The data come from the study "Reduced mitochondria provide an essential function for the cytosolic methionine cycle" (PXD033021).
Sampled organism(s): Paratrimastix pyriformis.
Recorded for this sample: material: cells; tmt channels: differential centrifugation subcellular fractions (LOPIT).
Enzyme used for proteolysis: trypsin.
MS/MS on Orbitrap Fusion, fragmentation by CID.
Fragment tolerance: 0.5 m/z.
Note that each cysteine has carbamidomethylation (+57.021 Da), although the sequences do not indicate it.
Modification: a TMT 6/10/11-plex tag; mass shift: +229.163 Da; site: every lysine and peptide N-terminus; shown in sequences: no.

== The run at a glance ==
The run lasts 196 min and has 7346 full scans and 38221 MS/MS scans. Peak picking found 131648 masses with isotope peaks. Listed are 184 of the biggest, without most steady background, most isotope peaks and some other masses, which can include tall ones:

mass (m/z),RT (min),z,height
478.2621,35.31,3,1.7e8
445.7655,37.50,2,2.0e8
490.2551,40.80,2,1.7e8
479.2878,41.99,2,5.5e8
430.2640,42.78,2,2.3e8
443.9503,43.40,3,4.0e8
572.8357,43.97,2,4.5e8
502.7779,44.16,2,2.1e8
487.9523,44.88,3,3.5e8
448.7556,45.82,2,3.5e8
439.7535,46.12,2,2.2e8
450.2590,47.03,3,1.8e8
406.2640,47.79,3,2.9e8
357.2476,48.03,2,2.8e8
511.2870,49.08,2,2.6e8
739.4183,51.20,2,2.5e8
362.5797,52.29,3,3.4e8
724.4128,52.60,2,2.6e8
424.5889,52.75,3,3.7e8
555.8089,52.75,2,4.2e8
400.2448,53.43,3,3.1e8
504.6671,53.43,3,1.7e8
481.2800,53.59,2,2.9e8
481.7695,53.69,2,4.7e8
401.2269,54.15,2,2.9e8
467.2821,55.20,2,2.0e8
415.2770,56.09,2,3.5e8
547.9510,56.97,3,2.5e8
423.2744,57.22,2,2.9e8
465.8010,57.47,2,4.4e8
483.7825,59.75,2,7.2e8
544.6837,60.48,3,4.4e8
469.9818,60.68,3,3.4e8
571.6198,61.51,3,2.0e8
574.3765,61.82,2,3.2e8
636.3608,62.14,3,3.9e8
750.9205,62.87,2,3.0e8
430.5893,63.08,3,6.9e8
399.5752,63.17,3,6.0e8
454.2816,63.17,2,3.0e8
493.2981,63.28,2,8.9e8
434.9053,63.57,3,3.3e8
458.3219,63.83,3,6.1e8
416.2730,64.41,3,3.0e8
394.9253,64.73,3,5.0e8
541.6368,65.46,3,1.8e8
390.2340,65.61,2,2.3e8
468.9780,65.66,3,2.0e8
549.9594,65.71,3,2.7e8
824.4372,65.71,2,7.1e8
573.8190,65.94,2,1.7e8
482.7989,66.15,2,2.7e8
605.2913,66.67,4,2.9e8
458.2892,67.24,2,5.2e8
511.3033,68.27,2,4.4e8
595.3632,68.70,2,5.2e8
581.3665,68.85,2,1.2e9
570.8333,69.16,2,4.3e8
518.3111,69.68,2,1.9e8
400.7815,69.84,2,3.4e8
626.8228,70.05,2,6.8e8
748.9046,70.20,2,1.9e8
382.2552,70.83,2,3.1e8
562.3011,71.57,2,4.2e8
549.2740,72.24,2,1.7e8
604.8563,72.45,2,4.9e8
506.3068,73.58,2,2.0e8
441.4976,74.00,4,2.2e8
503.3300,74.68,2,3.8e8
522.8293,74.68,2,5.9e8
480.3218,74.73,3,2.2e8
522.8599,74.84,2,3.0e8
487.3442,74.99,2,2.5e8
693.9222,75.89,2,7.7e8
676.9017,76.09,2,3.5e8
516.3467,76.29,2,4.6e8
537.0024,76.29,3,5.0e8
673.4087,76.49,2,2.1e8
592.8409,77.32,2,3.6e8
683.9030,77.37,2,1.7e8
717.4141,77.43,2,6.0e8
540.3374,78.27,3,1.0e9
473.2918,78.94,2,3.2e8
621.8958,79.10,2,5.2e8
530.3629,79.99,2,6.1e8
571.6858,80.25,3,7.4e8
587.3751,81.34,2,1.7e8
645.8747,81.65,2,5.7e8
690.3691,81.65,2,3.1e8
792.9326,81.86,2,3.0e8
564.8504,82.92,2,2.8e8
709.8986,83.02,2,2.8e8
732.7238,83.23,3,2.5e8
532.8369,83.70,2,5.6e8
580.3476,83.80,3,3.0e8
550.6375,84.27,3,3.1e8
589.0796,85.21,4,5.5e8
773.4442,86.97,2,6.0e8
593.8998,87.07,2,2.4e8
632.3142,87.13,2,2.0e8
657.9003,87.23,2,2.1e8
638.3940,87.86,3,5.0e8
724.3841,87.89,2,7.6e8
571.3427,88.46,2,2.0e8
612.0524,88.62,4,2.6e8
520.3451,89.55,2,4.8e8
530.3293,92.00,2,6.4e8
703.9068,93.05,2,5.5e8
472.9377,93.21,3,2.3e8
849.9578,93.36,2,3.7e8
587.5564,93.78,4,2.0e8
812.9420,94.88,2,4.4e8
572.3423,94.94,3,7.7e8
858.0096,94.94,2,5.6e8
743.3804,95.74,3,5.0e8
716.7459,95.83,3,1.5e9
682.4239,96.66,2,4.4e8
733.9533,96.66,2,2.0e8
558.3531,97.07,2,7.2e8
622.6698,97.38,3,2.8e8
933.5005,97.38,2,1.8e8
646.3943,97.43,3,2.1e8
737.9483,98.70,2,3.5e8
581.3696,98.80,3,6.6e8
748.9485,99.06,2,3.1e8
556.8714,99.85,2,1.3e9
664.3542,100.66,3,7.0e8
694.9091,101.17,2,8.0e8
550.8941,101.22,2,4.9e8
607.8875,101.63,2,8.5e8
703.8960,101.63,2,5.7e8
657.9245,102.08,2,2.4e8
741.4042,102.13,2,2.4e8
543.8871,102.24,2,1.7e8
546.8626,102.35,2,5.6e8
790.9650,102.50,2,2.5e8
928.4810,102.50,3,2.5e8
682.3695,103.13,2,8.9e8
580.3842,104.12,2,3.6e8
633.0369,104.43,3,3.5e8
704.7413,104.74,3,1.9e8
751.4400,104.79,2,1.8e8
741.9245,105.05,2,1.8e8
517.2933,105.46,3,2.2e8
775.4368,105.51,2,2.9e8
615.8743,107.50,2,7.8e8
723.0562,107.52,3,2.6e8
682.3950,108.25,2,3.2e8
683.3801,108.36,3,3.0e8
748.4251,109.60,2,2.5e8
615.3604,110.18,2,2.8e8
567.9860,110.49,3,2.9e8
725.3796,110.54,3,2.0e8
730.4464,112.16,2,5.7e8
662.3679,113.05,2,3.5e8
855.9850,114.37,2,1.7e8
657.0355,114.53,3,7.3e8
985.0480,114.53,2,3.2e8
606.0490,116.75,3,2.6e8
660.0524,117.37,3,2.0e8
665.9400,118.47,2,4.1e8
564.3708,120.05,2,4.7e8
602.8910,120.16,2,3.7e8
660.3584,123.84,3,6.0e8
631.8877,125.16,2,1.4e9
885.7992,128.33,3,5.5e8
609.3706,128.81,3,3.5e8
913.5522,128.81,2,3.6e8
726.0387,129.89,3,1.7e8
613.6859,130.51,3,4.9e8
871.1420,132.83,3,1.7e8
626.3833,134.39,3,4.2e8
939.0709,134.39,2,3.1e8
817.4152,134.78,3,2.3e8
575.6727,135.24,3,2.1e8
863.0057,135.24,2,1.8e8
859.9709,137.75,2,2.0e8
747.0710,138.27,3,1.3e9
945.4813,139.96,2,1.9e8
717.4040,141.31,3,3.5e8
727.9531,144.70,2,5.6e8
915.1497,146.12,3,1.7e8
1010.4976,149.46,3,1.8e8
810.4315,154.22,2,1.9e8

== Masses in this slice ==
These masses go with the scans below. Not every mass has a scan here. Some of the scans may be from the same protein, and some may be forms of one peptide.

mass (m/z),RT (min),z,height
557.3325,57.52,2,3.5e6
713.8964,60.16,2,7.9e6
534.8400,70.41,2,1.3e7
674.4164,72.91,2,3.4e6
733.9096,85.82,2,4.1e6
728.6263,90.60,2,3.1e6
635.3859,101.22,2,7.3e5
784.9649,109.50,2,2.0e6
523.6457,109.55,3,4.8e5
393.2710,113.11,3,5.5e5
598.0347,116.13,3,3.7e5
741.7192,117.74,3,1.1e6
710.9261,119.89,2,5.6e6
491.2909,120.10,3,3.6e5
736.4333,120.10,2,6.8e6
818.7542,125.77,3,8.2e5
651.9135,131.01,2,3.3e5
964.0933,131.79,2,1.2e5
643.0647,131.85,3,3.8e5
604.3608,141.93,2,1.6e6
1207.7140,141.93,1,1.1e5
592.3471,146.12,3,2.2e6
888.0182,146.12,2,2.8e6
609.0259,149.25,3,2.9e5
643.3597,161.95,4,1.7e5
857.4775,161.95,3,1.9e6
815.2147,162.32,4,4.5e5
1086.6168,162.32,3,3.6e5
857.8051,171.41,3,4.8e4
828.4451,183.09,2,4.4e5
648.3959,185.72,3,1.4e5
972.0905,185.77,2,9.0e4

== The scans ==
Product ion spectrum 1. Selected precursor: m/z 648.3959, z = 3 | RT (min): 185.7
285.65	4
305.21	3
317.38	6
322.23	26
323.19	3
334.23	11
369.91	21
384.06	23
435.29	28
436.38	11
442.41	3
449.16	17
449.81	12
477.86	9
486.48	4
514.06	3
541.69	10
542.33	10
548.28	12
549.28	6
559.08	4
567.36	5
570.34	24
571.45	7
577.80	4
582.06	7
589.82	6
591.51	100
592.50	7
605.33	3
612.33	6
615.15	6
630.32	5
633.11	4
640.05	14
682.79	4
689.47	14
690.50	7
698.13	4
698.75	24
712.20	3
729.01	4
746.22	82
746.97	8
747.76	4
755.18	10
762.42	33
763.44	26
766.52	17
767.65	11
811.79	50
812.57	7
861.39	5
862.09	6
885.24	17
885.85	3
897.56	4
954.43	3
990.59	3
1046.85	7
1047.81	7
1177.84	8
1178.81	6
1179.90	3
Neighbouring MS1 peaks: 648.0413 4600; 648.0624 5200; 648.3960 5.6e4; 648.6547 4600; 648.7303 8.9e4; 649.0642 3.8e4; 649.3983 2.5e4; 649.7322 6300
Assigned peaks: y2-NH3 (305.21) | y2 (322.23) | b4^2 (334.23) | y3 (435.29) | y3 13C (436.38) | b2 (442.41) | b7^2 (477.86) | b8^2 (541.69) | y4 (548.28) | b3 (570.34) | b3 13C (571.45) | b9^2 (591.51) | b11-H2O^2 (689.47) | b11^2 (698.75) | b12-H2O^2 (746.22) | b12^2 (755.18) | y6 (762.42) | b5 (766.52) | b5 13C (767.65) | b13^2 (811.79) | b14^2 (885.24) | b6 (897.56)
Putative peptide: LVQPVMGQVLTLLFR, confident

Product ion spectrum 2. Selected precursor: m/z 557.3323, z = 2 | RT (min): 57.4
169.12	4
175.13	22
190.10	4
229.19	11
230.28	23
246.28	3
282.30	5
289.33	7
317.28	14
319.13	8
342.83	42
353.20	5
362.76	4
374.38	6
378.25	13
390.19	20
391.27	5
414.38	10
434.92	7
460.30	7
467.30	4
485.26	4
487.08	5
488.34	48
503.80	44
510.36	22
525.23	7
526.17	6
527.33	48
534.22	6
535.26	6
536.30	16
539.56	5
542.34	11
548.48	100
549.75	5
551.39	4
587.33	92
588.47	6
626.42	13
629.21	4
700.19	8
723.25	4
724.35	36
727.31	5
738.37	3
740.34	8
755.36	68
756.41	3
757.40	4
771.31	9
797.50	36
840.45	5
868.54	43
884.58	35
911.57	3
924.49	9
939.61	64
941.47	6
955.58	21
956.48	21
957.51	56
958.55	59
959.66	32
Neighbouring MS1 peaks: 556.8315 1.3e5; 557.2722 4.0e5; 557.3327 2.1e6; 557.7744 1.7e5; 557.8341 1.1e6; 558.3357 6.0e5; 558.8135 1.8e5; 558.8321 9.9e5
Assigned peaks: y1 (175.13) | y2-NH3 (229.19) | y2 (246.28) | a1 (289.33) | b1 (317.28) | b2 (374.38) | a3 (460.30) | b3 (488.34) | y5-NH3 (510.36) | y5 (527.33) | prec-H2O^2 (548.48) | b4 (587.33) | b4 13C (588.47) | y6 (626.42) | b6-NH3 (738.37) | y7 (740.34) | b6 (755.36) | b6 13C (756.41) | y8 (797.50) | b7 (868.54) | a8 (911.57) | b8 (939.61)
Putative peptide: SGNVPALAR, confident

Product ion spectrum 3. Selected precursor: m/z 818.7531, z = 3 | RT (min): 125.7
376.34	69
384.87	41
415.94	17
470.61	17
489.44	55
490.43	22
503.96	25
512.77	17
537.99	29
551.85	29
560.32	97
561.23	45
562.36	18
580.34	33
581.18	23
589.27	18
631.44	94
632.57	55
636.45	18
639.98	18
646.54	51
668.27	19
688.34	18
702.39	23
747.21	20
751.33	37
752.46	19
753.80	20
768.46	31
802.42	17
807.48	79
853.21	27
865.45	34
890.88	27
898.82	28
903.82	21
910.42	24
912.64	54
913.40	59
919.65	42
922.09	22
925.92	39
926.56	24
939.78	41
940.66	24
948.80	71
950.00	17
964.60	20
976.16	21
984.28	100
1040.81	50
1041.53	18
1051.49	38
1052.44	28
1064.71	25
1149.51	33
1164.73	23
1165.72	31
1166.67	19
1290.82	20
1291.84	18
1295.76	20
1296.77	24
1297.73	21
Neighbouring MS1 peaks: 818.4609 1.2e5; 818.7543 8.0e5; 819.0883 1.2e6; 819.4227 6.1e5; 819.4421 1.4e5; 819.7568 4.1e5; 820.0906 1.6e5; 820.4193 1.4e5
Assigned peaks: y1 (376.34) | y5^2 (384.87) | y7^2 (470.61) | y2 (489.44) | y2 13C (490.43) | y8^2 (551.85) | y3 (560.32) | y3 13C (561.23) | y9^2 (580.34) | y4 (631.44) | b3 (636.45) | y11^2 (702.39) | b4 (751.33) | b4 13C (752.46) | y5 (768.46) | b5 (865.45) | y14^2 (910.42) | b13^2 (912.64) | y7 (939.78) | y7 13C (940.66) | b6 (1051.49) | b6 13C (1052.44) | b7 (1164.73) | y10 (1290.82) | y10 13C (1291.84) | b8 (1295.76)
Putative peptide: VCFDNWIMGYGNHAALK, confident

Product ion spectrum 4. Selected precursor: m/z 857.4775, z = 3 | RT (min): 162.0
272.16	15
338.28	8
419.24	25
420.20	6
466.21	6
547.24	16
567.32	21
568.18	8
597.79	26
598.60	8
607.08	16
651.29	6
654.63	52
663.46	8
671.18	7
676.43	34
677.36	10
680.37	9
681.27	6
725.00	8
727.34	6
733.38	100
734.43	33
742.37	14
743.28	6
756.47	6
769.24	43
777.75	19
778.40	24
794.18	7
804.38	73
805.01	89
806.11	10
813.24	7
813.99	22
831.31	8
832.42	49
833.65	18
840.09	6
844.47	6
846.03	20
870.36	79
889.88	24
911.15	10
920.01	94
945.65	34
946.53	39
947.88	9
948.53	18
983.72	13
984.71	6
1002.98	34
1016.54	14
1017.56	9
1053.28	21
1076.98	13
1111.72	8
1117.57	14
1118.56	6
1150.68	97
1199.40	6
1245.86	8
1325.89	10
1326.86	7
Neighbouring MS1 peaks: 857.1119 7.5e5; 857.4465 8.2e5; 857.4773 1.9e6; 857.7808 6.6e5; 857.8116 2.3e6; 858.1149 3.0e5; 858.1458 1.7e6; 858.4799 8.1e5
Assigned peaks: y2 (272.16) | y3 (419.24) | y3 13C (420.20) | y4 (547.24) | b9^2 (607.08) | b10-H2O^2 (654.63) | b10^2 (663.46) | y5 (676.43) | y5 13C (677.36) | y12^2 (680.37) | b11^2 (727.34) | y6 (733.38) | y6 13C (734.43) | b5 (742.37) | b5 13C (743.28) | b12-H2O^2 (769.24) | b12^2 (778.40) | b13-H2O^2 (804.38) | y7 (832.42) | b14^2 (870.36) | b15^2 (920.01) | y8 (945.65) | b16^2 (948.53) | b7 (983.72) | b7 13C (984.71) | y9 (1016.54) | y9 13C (1017.56) | b18^2 (1076.98) | b8 (1111.72) | y10 (1117.57) | y10 13C (1118.56) | y11 (1245.86) | b10 (1325.89) | b10 13C (1326.86)
Putative peptide: EIAQALQQTLQTAIVGEQFPR, confident

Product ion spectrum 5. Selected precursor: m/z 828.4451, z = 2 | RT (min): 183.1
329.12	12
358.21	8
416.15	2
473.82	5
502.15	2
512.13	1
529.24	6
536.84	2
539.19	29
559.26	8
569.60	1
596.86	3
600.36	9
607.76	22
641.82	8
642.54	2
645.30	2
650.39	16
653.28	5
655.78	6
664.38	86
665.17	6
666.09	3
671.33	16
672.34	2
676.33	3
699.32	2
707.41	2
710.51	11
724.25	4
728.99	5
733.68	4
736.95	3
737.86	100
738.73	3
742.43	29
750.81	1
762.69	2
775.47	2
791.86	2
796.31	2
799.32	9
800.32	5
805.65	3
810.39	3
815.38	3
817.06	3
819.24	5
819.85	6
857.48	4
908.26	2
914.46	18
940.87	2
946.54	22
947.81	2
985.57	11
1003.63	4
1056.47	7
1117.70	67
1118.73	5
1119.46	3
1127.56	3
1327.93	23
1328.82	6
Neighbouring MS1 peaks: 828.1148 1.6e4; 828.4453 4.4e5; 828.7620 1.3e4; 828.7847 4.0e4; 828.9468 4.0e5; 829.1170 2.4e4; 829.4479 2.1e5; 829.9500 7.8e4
Assigned peaks: y2 (329.12) | b1 (416.15) | b2 (529.24) | y4 (539.19) | b3 (600.36) | b4 (671.33) | b4 13C (672.34) | y6 (710.51) | b5 (742.43) | b6 (799.32) | b6 13C (800.32) | y7 (857.48) | y8 (914.46) | b7 (946.54) | y9 or b8-H2O (985.57) | b8 (1003.63) | y10 (1056.47) | b9 (1117.70) | b9 13C (1118.73) | y11 (1127.56) | b11 (1327.93) | b11 13C (1328.82)
Putative peptide: WLAAAGFGNPIFY, confident

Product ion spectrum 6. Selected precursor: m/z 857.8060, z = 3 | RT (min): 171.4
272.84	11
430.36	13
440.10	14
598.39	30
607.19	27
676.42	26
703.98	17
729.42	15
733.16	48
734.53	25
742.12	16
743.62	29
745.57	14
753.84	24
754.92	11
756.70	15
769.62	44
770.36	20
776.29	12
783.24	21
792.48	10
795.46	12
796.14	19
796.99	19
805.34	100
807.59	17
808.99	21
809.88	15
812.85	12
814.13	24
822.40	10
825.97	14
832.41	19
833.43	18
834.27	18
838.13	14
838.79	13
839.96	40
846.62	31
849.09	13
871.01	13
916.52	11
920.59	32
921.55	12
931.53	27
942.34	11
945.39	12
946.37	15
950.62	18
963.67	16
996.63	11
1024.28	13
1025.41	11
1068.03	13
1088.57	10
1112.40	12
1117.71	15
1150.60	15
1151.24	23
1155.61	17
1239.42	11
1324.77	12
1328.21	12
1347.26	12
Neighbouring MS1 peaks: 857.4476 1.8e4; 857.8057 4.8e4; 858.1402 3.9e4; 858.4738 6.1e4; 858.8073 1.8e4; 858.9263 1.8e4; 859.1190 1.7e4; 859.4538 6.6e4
Assigned peaks: y5 (676.42) | y6 (733.16) | b5 (743.62) | b12-H2O^2 (769.62) | b13-H2O^2 (805.34) | b13^2 (814.13) | y7 (832.41) | y8 (945.39) | y17^2 (950.62) | y10 (1117.71) | b19^2 (1150.60)
Putative peptide: EIAQ[+0.9840]ALQQTLQTAIVGEQFPR, unlikely or EIAQALQ[+0.9840]QTLQTAIVGEQFPR, unlikely or EIAQALQQ[+0.9840]TLQTAIVGEQFPR, unlikely
The site of the modification is ambiguous.

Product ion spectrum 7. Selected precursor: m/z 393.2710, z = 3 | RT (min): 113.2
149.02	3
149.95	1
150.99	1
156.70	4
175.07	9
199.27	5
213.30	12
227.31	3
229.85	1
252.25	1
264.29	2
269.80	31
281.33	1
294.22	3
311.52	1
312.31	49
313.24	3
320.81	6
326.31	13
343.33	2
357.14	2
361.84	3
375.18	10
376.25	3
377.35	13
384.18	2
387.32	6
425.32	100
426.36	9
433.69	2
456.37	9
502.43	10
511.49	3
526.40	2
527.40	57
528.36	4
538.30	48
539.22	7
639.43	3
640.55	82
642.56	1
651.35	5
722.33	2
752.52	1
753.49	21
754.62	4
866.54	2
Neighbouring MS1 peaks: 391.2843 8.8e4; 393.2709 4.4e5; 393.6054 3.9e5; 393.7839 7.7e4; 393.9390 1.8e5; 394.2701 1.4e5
Assigned peaks: y2^2 (156.70) | y1 (175.07) | y3^2 (213.30) | y4^2 (269.80) | y2-H2O (294.22) | y2 (312.31) | b4^2 (320.81) | y5^2 (326.31) | b1 (343.33) | y6^2 (361.84) | b5^2 (377.35) | y3 (425.32) | y3 13C (426.36) | b2 (456.37) | b7^2 (502.43) | b3 (527.40) | b3 13C (528.36) | y4 (538.30) | y4 13C (539.22) | b4 (640.55) | y5 (651.35) | b5 (753.49) | b5 13C (754.62)
Putative peptide: LIALLIHR, confident

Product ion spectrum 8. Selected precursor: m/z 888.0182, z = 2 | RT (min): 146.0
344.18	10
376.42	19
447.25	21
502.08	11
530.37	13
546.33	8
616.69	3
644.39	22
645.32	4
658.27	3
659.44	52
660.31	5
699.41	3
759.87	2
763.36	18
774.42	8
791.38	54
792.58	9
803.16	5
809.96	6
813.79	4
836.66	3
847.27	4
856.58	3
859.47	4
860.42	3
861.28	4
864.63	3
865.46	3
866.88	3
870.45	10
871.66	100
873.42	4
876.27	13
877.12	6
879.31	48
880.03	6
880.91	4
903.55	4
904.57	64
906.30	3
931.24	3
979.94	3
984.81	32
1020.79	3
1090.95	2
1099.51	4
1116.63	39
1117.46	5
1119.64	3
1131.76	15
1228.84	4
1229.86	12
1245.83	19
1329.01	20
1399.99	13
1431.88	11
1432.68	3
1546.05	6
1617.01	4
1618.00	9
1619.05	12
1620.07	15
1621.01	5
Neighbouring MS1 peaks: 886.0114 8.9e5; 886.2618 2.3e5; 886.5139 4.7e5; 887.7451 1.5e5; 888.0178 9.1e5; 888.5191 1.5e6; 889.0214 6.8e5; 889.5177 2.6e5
Assigned peaks: b1 (344.18) | y1 (376.42) | y2 (447.25) | b2 (530.37) | y3 (546.33) | b3 (644.39) | b3 13C (645.32) | y4 (659.44) | y4 13C (660.31) | a4 (763.36) | b4-NH3 (774.42) | b4 (791.38) | y6 (871.66) | prec-H2O^2 (879.31) | b5 (904.57) | y7 (984.81) | b7-NH3 (1099.51) | b7 (1116.63) | b7 13C (1117.46) | y8 (1131.76) | y9-NH3 (1228.84) | b8 (1229.86) | y9 (1245.83) | b9 (1329.01) | b10 (1399.99) | y10 (1431.88) | y10 13C (1432.68)
Putative peptide: NWNFLPDLVAK, confident

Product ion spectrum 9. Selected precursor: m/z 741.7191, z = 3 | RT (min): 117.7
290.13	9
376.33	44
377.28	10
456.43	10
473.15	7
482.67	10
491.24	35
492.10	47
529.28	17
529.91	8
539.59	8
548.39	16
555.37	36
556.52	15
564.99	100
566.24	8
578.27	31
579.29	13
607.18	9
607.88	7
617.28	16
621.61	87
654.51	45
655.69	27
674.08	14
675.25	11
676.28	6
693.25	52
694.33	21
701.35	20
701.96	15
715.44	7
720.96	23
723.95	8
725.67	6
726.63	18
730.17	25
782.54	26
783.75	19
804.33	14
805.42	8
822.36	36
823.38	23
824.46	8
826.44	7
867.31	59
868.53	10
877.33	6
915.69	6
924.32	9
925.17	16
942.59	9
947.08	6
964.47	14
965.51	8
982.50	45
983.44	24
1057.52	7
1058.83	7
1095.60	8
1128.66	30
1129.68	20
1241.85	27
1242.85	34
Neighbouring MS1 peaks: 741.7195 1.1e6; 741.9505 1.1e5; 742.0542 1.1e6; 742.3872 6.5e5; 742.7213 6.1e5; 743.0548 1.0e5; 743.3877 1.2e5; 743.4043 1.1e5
Assigned peaks: y1 (376.33) | y1 13C (377.28) | b2 (456.43) | y2 (491.24) | b7^2 (529.28) | y7^2 (548.39) | b3 (555.37) | b3 13C (556.52) | b8^2 (564.99) | y3 (578.27) | y3 13C (579.29) | b9^2 (621.61) | b4 (654.51) | y4 (693.25) | y4 13C (694.33) | b10^2 (701.35) | b5 (782.54) | y5-H2O (804.33) | y5 (822.36) | b13^2 (867.31) | b14-H2O^2 (915.69) | b6 (942.59) | y6-H2O (964.47) | y6-H2O 13C (965.51) | y6 (982.50) | y6 13C (983.44) | b7 (1057.52) | y7 (1095.60) | b8 (1128.66) | b8 13C (1129.68) | b9 (1241.85)
Putative peptide: LLVVQCDALCEDSDK, confident

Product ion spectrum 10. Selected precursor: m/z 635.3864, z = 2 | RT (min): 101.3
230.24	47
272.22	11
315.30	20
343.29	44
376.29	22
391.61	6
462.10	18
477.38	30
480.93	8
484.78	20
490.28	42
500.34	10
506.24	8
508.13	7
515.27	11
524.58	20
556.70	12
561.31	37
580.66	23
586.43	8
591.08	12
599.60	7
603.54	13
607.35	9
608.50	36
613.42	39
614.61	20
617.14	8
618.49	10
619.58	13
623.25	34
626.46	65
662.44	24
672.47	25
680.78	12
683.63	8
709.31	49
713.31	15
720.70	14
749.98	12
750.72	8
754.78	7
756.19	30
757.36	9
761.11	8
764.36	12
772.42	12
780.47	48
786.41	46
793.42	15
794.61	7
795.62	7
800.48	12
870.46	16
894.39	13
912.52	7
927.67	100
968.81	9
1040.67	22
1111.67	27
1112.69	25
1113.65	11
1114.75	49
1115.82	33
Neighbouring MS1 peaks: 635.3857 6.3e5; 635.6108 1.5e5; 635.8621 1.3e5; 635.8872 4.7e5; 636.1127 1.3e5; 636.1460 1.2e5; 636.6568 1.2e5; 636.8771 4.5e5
Assigned peaks: a1 (315.30) | b1 (343.29) | y1 (376.29) | y2 (477.38) | b2 (490.28) | b3 (561.31) | y3 (608.50) | prec-H2O^2 (626.46) | b4 (662.44) | y4 (709.31) | y5 (780.47) | b5 (793.42) | b5 13C (794.61) | b6 (894.39) | y6 (927.67)
Putative peptide: LFATMTK, confident

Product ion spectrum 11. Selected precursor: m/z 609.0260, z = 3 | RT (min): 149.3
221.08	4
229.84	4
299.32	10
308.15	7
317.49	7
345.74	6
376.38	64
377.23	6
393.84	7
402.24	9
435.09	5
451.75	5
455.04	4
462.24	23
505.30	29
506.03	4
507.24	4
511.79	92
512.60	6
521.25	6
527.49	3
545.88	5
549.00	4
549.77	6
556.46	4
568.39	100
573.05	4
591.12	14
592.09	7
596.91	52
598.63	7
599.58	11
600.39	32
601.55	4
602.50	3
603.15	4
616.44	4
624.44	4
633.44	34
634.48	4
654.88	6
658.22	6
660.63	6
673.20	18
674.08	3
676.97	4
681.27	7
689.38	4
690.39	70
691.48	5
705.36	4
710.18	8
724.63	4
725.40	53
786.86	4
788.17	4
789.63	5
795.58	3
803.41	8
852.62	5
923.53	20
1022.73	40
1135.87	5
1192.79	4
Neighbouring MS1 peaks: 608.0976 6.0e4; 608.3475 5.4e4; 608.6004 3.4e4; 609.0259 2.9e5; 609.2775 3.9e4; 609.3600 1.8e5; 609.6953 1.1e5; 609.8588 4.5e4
Assigned peaks: y1 (376.38) | y1 13C (377.23) | y5^2 (402.24) | y6^2 (451.75) | b6^2 (462.24) | y2 (505.30) | b7^2 (511.79) | b8^2 (568.39) | b9^2 (596.91) | y3 (633.44) | y4-NH3 (673.20) | y4-NH3 13C (674.08) | y4 (690.39) | b4 (705.36) | b11^2 (725.40) | y5 (803.41) | b5 (852.62) | b6 (923.53) | b7 (1022.73) | b8 (1135.87) | b9 (1192.79)
Putative peptide: LTNFFAVLGQEK, confident

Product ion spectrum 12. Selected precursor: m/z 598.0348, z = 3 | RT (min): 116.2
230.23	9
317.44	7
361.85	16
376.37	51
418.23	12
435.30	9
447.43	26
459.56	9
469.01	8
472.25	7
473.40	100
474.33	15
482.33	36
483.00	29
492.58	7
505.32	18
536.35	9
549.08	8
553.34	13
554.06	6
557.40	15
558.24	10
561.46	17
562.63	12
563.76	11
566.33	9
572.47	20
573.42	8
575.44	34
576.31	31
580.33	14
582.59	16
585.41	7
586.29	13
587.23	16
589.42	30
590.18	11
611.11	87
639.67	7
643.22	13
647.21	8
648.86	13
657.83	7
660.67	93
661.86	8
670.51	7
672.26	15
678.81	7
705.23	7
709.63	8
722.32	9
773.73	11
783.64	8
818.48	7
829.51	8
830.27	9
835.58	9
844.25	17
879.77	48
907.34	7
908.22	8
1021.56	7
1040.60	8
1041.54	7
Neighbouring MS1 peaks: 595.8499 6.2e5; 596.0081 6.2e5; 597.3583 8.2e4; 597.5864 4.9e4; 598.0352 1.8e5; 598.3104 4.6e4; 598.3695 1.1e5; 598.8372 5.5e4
Assigned peaks: no ion series assigned
Putative peptide: unknown

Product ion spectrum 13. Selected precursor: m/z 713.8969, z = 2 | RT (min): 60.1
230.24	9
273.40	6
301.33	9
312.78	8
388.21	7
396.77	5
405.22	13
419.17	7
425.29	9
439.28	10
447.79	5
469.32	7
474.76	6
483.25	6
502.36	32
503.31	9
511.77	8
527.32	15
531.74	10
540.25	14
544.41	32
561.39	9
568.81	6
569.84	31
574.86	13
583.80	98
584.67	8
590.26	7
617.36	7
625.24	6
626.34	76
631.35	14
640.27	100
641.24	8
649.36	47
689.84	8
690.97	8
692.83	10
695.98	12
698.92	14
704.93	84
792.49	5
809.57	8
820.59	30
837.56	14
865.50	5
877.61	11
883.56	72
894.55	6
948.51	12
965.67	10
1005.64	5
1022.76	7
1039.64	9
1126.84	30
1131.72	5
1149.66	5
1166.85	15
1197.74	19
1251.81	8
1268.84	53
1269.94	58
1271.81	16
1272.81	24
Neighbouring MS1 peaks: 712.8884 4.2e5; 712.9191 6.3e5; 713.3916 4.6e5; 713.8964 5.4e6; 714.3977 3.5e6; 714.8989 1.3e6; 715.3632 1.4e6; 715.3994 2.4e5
Assigned peaks: a1 (273.40) | b1 (301.33) | y4 (405.22) | b3-NH3 (527.32) | b3 (544.41) | y7 (590.26) | prec-H2O^2 (704.93) | a6 (809.57) | b6-NH3 (820.59) | b6 (837.56) | y10-H2O (865.50) | b7-NH3 (877.61) | y10 (883.56) | b7 (894.55) | b8 (965.67) | b9-NH3 (1005.64) | b9 (1022.76) | y11 (1039.64) | b11-NH3 (1149.66) | b11 (1166.85) | a12 (1251.81)
Putative peptide: ASRPPVGAGGSLE, confident

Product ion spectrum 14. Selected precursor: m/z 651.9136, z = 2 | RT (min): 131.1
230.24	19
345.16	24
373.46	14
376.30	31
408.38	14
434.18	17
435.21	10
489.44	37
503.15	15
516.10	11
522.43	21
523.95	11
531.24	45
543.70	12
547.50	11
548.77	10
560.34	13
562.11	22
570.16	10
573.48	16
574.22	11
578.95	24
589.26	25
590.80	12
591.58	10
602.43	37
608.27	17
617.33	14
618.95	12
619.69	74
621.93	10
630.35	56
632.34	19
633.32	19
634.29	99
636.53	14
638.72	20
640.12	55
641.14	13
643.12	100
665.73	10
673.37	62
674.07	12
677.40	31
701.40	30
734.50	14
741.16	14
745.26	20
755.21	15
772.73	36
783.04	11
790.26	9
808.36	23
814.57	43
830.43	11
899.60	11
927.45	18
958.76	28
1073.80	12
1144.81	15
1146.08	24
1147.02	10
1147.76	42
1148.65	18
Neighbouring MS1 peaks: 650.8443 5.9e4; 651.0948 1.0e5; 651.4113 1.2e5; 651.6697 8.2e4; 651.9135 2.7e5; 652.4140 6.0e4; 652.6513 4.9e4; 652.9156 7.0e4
Assigned peaks: b1 (345.16) | y1 (376.30) | y2 (489.44) | b2 (531.24) | y3 or a3 (602.43) | b3 (630.35) | prec-H2O^2 (643.12) | y4 (673.37) | b4 (701.40) | y5 (772.73) | b5 (814.57) | b6 (927.45) | y6 (958.76)
Putative peptide: DWVALLK, confident

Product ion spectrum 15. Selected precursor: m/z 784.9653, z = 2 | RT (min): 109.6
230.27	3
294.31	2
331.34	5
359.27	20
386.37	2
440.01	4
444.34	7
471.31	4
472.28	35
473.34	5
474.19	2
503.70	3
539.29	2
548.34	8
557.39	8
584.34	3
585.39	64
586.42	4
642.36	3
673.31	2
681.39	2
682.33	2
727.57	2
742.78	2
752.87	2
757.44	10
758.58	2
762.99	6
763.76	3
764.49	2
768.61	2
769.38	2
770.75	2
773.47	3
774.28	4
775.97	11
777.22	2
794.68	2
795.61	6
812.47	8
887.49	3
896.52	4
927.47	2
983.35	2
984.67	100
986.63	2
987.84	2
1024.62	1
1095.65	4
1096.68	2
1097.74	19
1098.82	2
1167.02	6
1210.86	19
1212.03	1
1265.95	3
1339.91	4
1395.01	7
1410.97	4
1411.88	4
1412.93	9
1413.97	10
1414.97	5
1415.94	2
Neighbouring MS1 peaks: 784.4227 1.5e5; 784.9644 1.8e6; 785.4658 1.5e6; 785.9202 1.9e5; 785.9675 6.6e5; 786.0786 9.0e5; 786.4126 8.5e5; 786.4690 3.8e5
Assigned peaks: a1 (331.34) | b1 (359.27) | b2 (472.28) | b2 13C (473.34) | a3 (557.39) | b3 (585.39) | b3 13C (586.42) | y6 (673.31) | b4 (682.33) | y7-NH3 (757.44) | y7-NH3 13C (758.58) | prec-H2O^2 (775.97) | b5 (795.61) | y8 (887.49) | b6 (896.52) | y9 (984.67) | b8 (1095.65) | b8 13C (1096.68) | y10 (1097.74) | y10 13C (1098.82) | b9 (1167.02) | y11 (1210.86) | y11 13C (1212.03) | b10 (1265.95) | b11 (1395.01)
Putative peptide: ELLPLTQAAVER, confident

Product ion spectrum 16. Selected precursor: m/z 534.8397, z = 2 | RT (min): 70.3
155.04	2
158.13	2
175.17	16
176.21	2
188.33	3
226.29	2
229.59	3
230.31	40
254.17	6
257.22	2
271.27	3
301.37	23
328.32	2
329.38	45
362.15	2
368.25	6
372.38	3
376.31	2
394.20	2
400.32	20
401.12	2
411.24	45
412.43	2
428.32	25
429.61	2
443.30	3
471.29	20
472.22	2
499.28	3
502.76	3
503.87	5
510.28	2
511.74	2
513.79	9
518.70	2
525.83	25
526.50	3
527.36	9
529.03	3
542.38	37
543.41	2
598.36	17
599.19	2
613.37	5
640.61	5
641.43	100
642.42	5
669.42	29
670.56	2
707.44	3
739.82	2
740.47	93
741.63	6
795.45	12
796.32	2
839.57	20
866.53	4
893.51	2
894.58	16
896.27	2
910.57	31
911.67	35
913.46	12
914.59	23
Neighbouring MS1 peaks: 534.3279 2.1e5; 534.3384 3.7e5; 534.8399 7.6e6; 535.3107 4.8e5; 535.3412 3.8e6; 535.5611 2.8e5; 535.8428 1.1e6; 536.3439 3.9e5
Assigned peaks: y1 (175.17) | y2-NH3 (257.22) | a1 (301.37) | b1 (329.38) | a2 (372.38) | b2 (400.32) | y4-NH3 (411.24) | y4-NH3 13C (412.43) | y4 (428.32) | a3 (443.30) | b3 (471.29) | b3 13C (472.22) | prec-H2O^2 (525.83) | y5 (527.36) | b4 (542.38) | b4 13C (543.41) | y6 (598.36) | y6 13C (599.19) | b5 (641.43) | b5 13C (642.42) | y7 (669.42) | y7 13C (670.56) | y8 (740.47) | y8 13C (741.63) | b7 (795.45) | b7 13C (796.32) | b8 (894.58)
Putative peptide: VAAAVPGVR, confident

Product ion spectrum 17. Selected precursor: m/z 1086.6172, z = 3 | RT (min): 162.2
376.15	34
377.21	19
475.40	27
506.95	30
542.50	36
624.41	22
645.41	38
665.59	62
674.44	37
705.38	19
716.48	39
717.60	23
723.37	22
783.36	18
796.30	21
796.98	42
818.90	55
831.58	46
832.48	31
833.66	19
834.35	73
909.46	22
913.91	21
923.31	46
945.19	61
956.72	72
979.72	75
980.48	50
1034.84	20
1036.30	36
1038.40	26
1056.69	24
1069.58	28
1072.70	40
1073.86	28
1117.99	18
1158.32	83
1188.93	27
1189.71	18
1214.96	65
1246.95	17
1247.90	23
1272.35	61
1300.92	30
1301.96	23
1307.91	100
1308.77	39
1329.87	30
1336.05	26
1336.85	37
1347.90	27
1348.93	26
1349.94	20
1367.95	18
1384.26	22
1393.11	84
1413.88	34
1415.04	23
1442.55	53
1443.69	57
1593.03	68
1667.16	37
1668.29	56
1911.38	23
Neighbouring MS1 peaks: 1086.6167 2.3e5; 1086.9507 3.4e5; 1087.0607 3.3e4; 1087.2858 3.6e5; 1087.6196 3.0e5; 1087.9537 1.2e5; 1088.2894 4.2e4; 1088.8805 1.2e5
Assigned peaks: y1 (376.15) | y2 (475.40) | b7^2 (506.95) | b8^2 (542.50) | y4 (645.41) | b10^2 (674.44) | b4 (705.38) | y5 (716.48) | y5 13C (717.60) | b11^2 (723.37) | b12^2 (796.30) | y6 (831.58) | y6 13C (832.48) | y14^2 (834.35) | b15^2 (923.31) | b16^2 (979.72) | b17^2 (1036.30) | y8 (1072.70) | y8 13C (1073.86) | b9 (1246.95) | y10 (1300.92) | y10 13C (1301.96) | b23^2 (1336.05) | b10 (1347.90) | b10 13C (1348.93) | y11 (1413.88) | y11 13C (1415.04) | y14 (1667.16) | y16 (1911.38)
Putative peptide: YVVNLHGAYTPFPGVLLDQLDAGLVK, confident

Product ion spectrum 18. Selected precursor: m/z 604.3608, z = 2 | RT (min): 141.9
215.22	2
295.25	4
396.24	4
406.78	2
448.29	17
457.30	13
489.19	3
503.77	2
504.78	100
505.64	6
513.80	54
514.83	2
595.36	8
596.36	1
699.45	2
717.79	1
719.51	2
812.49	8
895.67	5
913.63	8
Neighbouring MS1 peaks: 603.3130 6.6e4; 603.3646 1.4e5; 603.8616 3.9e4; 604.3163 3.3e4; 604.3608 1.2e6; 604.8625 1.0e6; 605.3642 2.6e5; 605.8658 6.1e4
Assigned peaks: y2 (295.25) | y3 (396.24) | b3 (489.19) | prec-H2O^2 (595.36) | b5 (699.45) | y6 (719.51) | b6 (812.49) | b7-H2O (895.67) | b7 (913.63)
Putative peptide: SATPLLTLY, probable

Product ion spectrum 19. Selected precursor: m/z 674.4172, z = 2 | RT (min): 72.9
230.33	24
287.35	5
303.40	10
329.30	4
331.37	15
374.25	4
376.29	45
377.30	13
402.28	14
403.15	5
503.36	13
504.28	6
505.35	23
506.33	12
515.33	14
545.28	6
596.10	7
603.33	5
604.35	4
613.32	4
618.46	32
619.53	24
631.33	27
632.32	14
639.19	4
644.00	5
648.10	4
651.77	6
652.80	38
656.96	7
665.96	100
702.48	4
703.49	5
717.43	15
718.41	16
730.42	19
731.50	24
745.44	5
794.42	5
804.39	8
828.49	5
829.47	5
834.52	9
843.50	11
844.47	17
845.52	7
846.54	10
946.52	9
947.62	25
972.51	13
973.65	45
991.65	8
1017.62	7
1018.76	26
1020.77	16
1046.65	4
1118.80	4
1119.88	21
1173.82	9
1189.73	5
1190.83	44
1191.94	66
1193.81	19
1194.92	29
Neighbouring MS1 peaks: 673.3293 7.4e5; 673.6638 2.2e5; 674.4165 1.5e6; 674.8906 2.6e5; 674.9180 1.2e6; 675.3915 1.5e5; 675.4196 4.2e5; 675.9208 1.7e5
Assigned peaks: b1 (331.37) | a2 (374.25) | y1 (376.29) | y1 13C (377.30) | b2 (402.28) | b2 13C (403.15) | b3 (503.36) | y2 (505.35) | a4 (603.33) | b4-H2O (613.32) | y3 (618.46) | b4 (631.33) | b4 13C (632.32) | a5 (702.48) | y4 (717.43) | b5 (730.42) | y5-NH3 (828.49) | b6 (843.50) | y6 (946.52) | b7 (972.51) | y7 (1017.62)
Putative peptide: TATQVLEK, confident

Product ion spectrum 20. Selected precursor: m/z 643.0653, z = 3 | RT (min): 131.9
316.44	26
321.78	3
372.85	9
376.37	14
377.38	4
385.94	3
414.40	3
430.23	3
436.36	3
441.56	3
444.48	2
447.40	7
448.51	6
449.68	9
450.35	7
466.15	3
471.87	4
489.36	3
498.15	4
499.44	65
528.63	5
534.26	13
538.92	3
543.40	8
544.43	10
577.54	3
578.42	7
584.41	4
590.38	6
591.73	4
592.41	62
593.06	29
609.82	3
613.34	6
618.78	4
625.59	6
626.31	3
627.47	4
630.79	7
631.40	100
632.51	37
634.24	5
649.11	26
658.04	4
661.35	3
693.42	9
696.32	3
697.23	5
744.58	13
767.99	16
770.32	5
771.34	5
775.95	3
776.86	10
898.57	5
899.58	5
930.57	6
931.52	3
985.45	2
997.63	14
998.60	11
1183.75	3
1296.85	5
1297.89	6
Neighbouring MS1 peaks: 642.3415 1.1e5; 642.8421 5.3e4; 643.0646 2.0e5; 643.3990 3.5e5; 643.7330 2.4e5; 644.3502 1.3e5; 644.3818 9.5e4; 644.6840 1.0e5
Assigned peaks: y4^2 (316.44) | y5^2 (372.85) | y1 (376.37) | y1 13C (377.38) | y2 (447.40) | b6^2 (449.68) | b7^2 (499.44) | y3 (534.26) | b3 (543.40) | b8^2 (592.41) | y4 (631.40) | y4 13C (632.51) | b9^2 (649.11) | y5 (744.58) | b12^2 (776.86) | b6 (898.57) | y6 (930.57) | y6 13C (931.52) | b7 (997.63) | b7 13C (998.60) | b8 (1183.75) | b9 (1296.85)
Putative peptide: SLIVQQVWLPSAK, confident

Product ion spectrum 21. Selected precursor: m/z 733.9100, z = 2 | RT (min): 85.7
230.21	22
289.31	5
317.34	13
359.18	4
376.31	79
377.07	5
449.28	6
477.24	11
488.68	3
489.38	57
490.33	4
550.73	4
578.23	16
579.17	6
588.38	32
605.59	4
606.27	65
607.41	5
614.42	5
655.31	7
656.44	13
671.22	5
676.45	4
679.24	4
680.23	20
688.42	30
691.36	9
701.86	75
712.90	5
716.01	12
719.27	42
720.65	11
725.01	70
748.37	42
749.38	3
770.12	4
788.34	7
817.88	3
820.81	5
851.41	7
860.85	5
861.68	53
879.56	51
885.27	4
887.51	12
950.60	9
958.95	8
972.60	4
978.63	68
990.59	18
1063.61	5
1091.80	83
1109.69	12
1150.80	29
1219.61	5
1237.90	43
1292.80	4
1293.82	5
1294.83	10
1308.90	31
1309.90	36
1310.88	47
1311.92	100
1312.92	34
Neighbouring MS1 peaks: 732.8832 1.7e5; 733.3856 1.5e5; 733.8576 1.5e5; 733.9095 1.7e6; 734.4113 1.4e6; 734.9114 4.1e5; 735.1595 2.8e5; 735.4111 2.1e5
Assigned peaks: a1 (289.31) | b1 (317.34) | y1-NH3 (359.18) | y1 (376.31) | a2 (449.28) | b2 (477.24) | y2 (489.38) | y2 13C (490.33) | a3 (578.23) | y3 (588.38) | b3 (606.27) | b3 13C (607.41) | a4 (691.36) | b4 (719.27) | prec-H2O^2 (725.01) | y4 (748.37) | y4 13C (749.38) | a5 (851.41) | y5 (861.68) | b5 (879.56) | y6-H2O (972.60) | b6 (978.63) | y6 (990.59) | a7 (1063.61) | b7 (1091.80) | y7 (1150.80)
Putative peptide: SCELCVIK, confident

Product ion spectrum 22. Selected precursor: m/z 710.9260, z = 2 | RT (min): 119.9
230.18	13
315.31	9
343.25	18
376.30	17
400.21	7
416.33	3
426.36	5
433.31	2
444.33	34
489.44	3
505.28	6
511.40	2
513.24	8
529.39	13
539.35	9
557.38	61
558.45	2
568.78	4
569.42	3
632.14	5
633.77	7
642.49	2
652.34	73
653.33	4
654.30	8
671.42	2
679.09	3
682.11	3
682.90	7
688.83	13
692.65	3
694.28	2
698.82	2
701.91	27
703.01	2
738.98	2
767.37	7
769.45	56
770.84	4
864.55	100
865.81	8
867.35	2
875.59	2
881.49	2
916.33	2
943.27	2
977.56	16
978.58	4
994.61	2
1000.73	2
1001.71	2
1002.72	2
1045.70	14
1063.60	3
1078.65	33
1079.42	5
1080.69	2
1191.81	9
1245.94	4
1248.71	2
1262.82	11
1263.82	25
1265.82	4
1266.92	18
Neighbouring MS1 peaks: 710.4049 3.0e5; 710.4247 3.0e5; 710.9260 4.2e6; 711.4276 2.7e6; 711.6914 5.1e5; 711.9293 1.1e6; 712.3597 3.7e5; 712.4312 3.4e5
Assigned peaks: a1 (315.31) | b1 (343.25) | y1 (376.30) | a2 (416.33) | b2-H2O (426.36) | b2 (444.33) | y6^2 (489.44) | y2 (505.28) | a3 (529.39) | b3-H2O (539.35) | b3 (557.38) | b3 13C (558.45) | y3 (652.34) | y3 13C (653.33) | b4 (654.30) | prec-H2O^2 (701.91) | y4 (767.37) | b5 (769.45) | y5 (864.55) | y6 (977.56) | y6 13C (978.58) | b7 (1045.70) | y7 (1078.65)
Putative peptide: LTLPDFEK, confident

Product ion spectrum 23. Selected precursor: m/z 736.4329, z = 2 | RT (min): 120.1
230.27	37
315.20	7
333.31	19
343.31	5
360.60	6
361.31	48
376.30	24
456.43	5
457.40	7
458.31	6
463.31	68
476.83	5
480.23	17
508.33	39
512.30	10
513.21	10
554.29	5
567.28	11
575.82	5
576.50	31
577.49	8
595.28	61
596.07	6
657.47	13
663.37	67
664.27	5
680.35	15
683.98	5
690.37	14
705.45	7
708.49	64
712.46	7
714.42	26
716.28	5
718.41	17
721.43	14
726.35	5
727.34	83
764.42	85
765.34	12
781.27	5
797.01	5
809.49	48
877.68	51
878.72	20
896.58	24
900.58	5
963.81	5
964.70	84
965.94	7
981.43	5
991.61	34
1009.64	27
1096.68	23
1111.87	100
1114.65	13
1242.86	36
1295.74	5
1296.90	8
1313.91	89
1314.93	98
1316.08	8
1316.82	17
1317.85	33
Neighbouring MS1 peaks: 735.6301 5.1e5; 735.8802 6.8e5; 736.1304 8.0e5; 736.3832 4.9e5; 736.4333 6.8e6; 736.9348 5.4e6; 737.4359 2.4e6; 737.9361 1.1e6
Assigned peaks: a1 (333.31) | b1 (361.31) | y1 (376.30) | y2 (463.31) | a2 (480.23) | b2 (508.33) | a3 (567.28) | y3 (576.50) | y3 13C (577.49) | b3 (595.28) | y4 (663.37) | y4 13C (664.27) | b4-H2O (690.37) | b4 (708.49) | prec-H2O^2 (727.34) | y5 (764.42) | y5 13C (765.34) | b5 (809.49) | y6 (877.68) | y6 13C (878.72) | b6 (896.58) | y7 (964.70) | b7-H2O (991.61) | b7 (1009.64) | b8 (1096.68) | y8 (1111.87)
Putative peptide: MFSLTSLSK, confident

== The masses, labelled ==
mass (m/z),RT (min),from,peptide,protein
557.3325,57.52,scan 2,SGNVPALAR,Importin alpha re-exporter (A0ABQ8UGG4)
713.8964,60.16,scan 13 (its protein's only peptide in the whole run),ASRPPVGAGGSLE,Uncharacterized protein (A0ABQ8UFC6) (rests on one peptide)
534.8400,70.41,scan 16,VAAAVPGVR,Uncharacterized protein (A0ABQ8UQI1)
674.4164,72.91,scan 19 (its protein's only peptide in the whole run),TATQVLEK,Uncharacterized protein (A0ABQ8U8M4) (rests on one peptide)
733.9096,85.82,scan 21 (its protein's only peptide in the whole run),SCELCVIK,non-specific serine/threonine protein kinase (A0ABQ8UPF8) (rests on one peptide)
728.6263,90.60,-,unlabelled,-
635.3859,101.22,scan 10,LFATMTK,Importin alpha re-exporter (A0ABQ8UGG4)
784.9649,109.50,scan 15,ELLPLTQAAVER,Importin alpha re-exporter (A0ABQ8UGG4)
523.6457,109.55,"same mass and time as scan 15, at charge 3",ELLPLTQAAVER,Importin alpha re-exporter (A0ABQ8UGG4)
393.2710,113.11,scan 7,LIALLIHR,Importin alpha re-exporter (A0ABQ8UGG4)
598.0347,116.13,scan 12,unlabelled,-
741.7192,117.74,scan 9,LLVVQCDALCEDSDK,Importin alpha re-exporter (A0ABQ8UGG4)
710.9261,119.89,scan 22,LTLPDFEK,Uncharacterized protein (A0ABQ8UQI1)
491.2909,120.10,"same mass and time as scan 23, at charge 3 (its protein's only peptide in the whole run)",MFSLTSLSK,Uncharacterized protein (A0ABQ8UDQ1) (rests on one peptide)
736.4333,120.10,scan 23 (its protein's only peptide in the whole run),MFSLTSLSK,Uncharacterized protein (A0ABQ8UDQ1) (rests on one peptide)
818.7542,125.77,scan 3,VCFDNWIMGYGNHAALK,Uncharacterized protein (A0ABQ8UJG4)
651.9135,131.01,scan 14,DWVALLK,Importin alpha re-exporter (A0ABQ8UGG4)
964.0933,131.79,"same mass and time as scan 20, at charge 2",SLIVQQVWLPSAK,Importin alpha re-exporter (A0ABQ8UGG4)
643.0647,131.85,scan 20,SLIVQQVWLPSAK,Importin alpha re-exporter (A0ABQ8UGG4)
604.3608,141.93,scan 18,SATPLLTLY,Uncharacterized protein (A0ABQ8UJG4)
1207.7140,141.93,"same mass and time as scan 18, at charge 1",SATPLLTLY,Uncharacterized protein (A0ABQ8UJG4)
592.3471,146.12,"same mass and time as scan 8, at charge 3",NWNFLPDLVAK,Importin alpha re-exporter (A0ABQ8UGG4)
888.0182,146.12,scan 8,NWNFLPDLVAK,Importin alpha re-exporter (A0ABQ8UGG4)
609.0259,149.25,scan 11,LTNFFAVLGQEK,Importin alpha re-exporter (A0ABQ8UGG4)
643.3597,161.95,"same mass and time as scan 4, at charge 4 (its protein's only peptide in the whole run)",EIAQALQQTLQTAIVGEQFPR,Exosome complex component RRP41 (A0ABQ8UI16) (rests on one peptide)
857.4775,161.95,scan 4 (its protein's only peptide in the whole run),EIAQALQQTLQTAIVGEQFPR,Exosome complex component RRP41 (A0ABQ8UI16) (rests on one peptide)
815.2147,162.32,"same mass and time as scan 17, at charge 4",YVVNLHGAYTPFPGVLLDQLDAGLVK,Uncharacterized protein (A0ABQ8UQI1)
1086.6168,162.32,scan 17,YVVNLHGAYTPFPGVLLDQLDAGLVK,Uncharacterized protein (A0ABQ8UQI1)
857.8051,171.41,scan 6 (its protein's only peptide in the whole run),EIAQ[+0.9840]ALQQTLQTAIVGEQFPR (only a guess),"Exosome complex component RRP41 (A0ABQ8UI16), if the peptide is right (rests on one peptide)"
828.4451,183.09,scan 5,WLAAAGFGNPIFY,Uncharacterized protein (A0ABQ8UQI1)
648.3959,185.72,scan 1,LVQPVMGQVLTLLFR,Importin alpha re-exporter (A0ABQ8UGG4)
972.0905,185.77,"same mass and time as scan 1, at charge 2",LVQPVMGQVLTLLFR,Importin alpha re-exporter (A0ABQ8UGG4)

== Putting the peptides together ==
- Scans 1, 2, 7, 8, 9, 10, 11, 14, 15 and 20: 10 peptides of Importin alpha re-exporter (PAPYR_7911, A0ABQ8UGG4). These scans cover residues 121-131, 250-264, 559-570, 592-603, 704-712, 784-798, 815-822, 841-853, 885-891 and 1022-1028 of its 1063 residues.
- Scans 3 and 18: 2 peptides of Uncharacterized protein (PAPYR_4674, A0ABQ8UJG4). These scans cover residues 47-55 and 501-517 of its 595 residues.
- Scans 5, 16, 17 and 22: 4 peptides of Uncharacterized protein (PAPYR_3698, A0ABQ8UQI1). These scans cover residues 129-136, 174-208 and 374-386 of its 430 residues.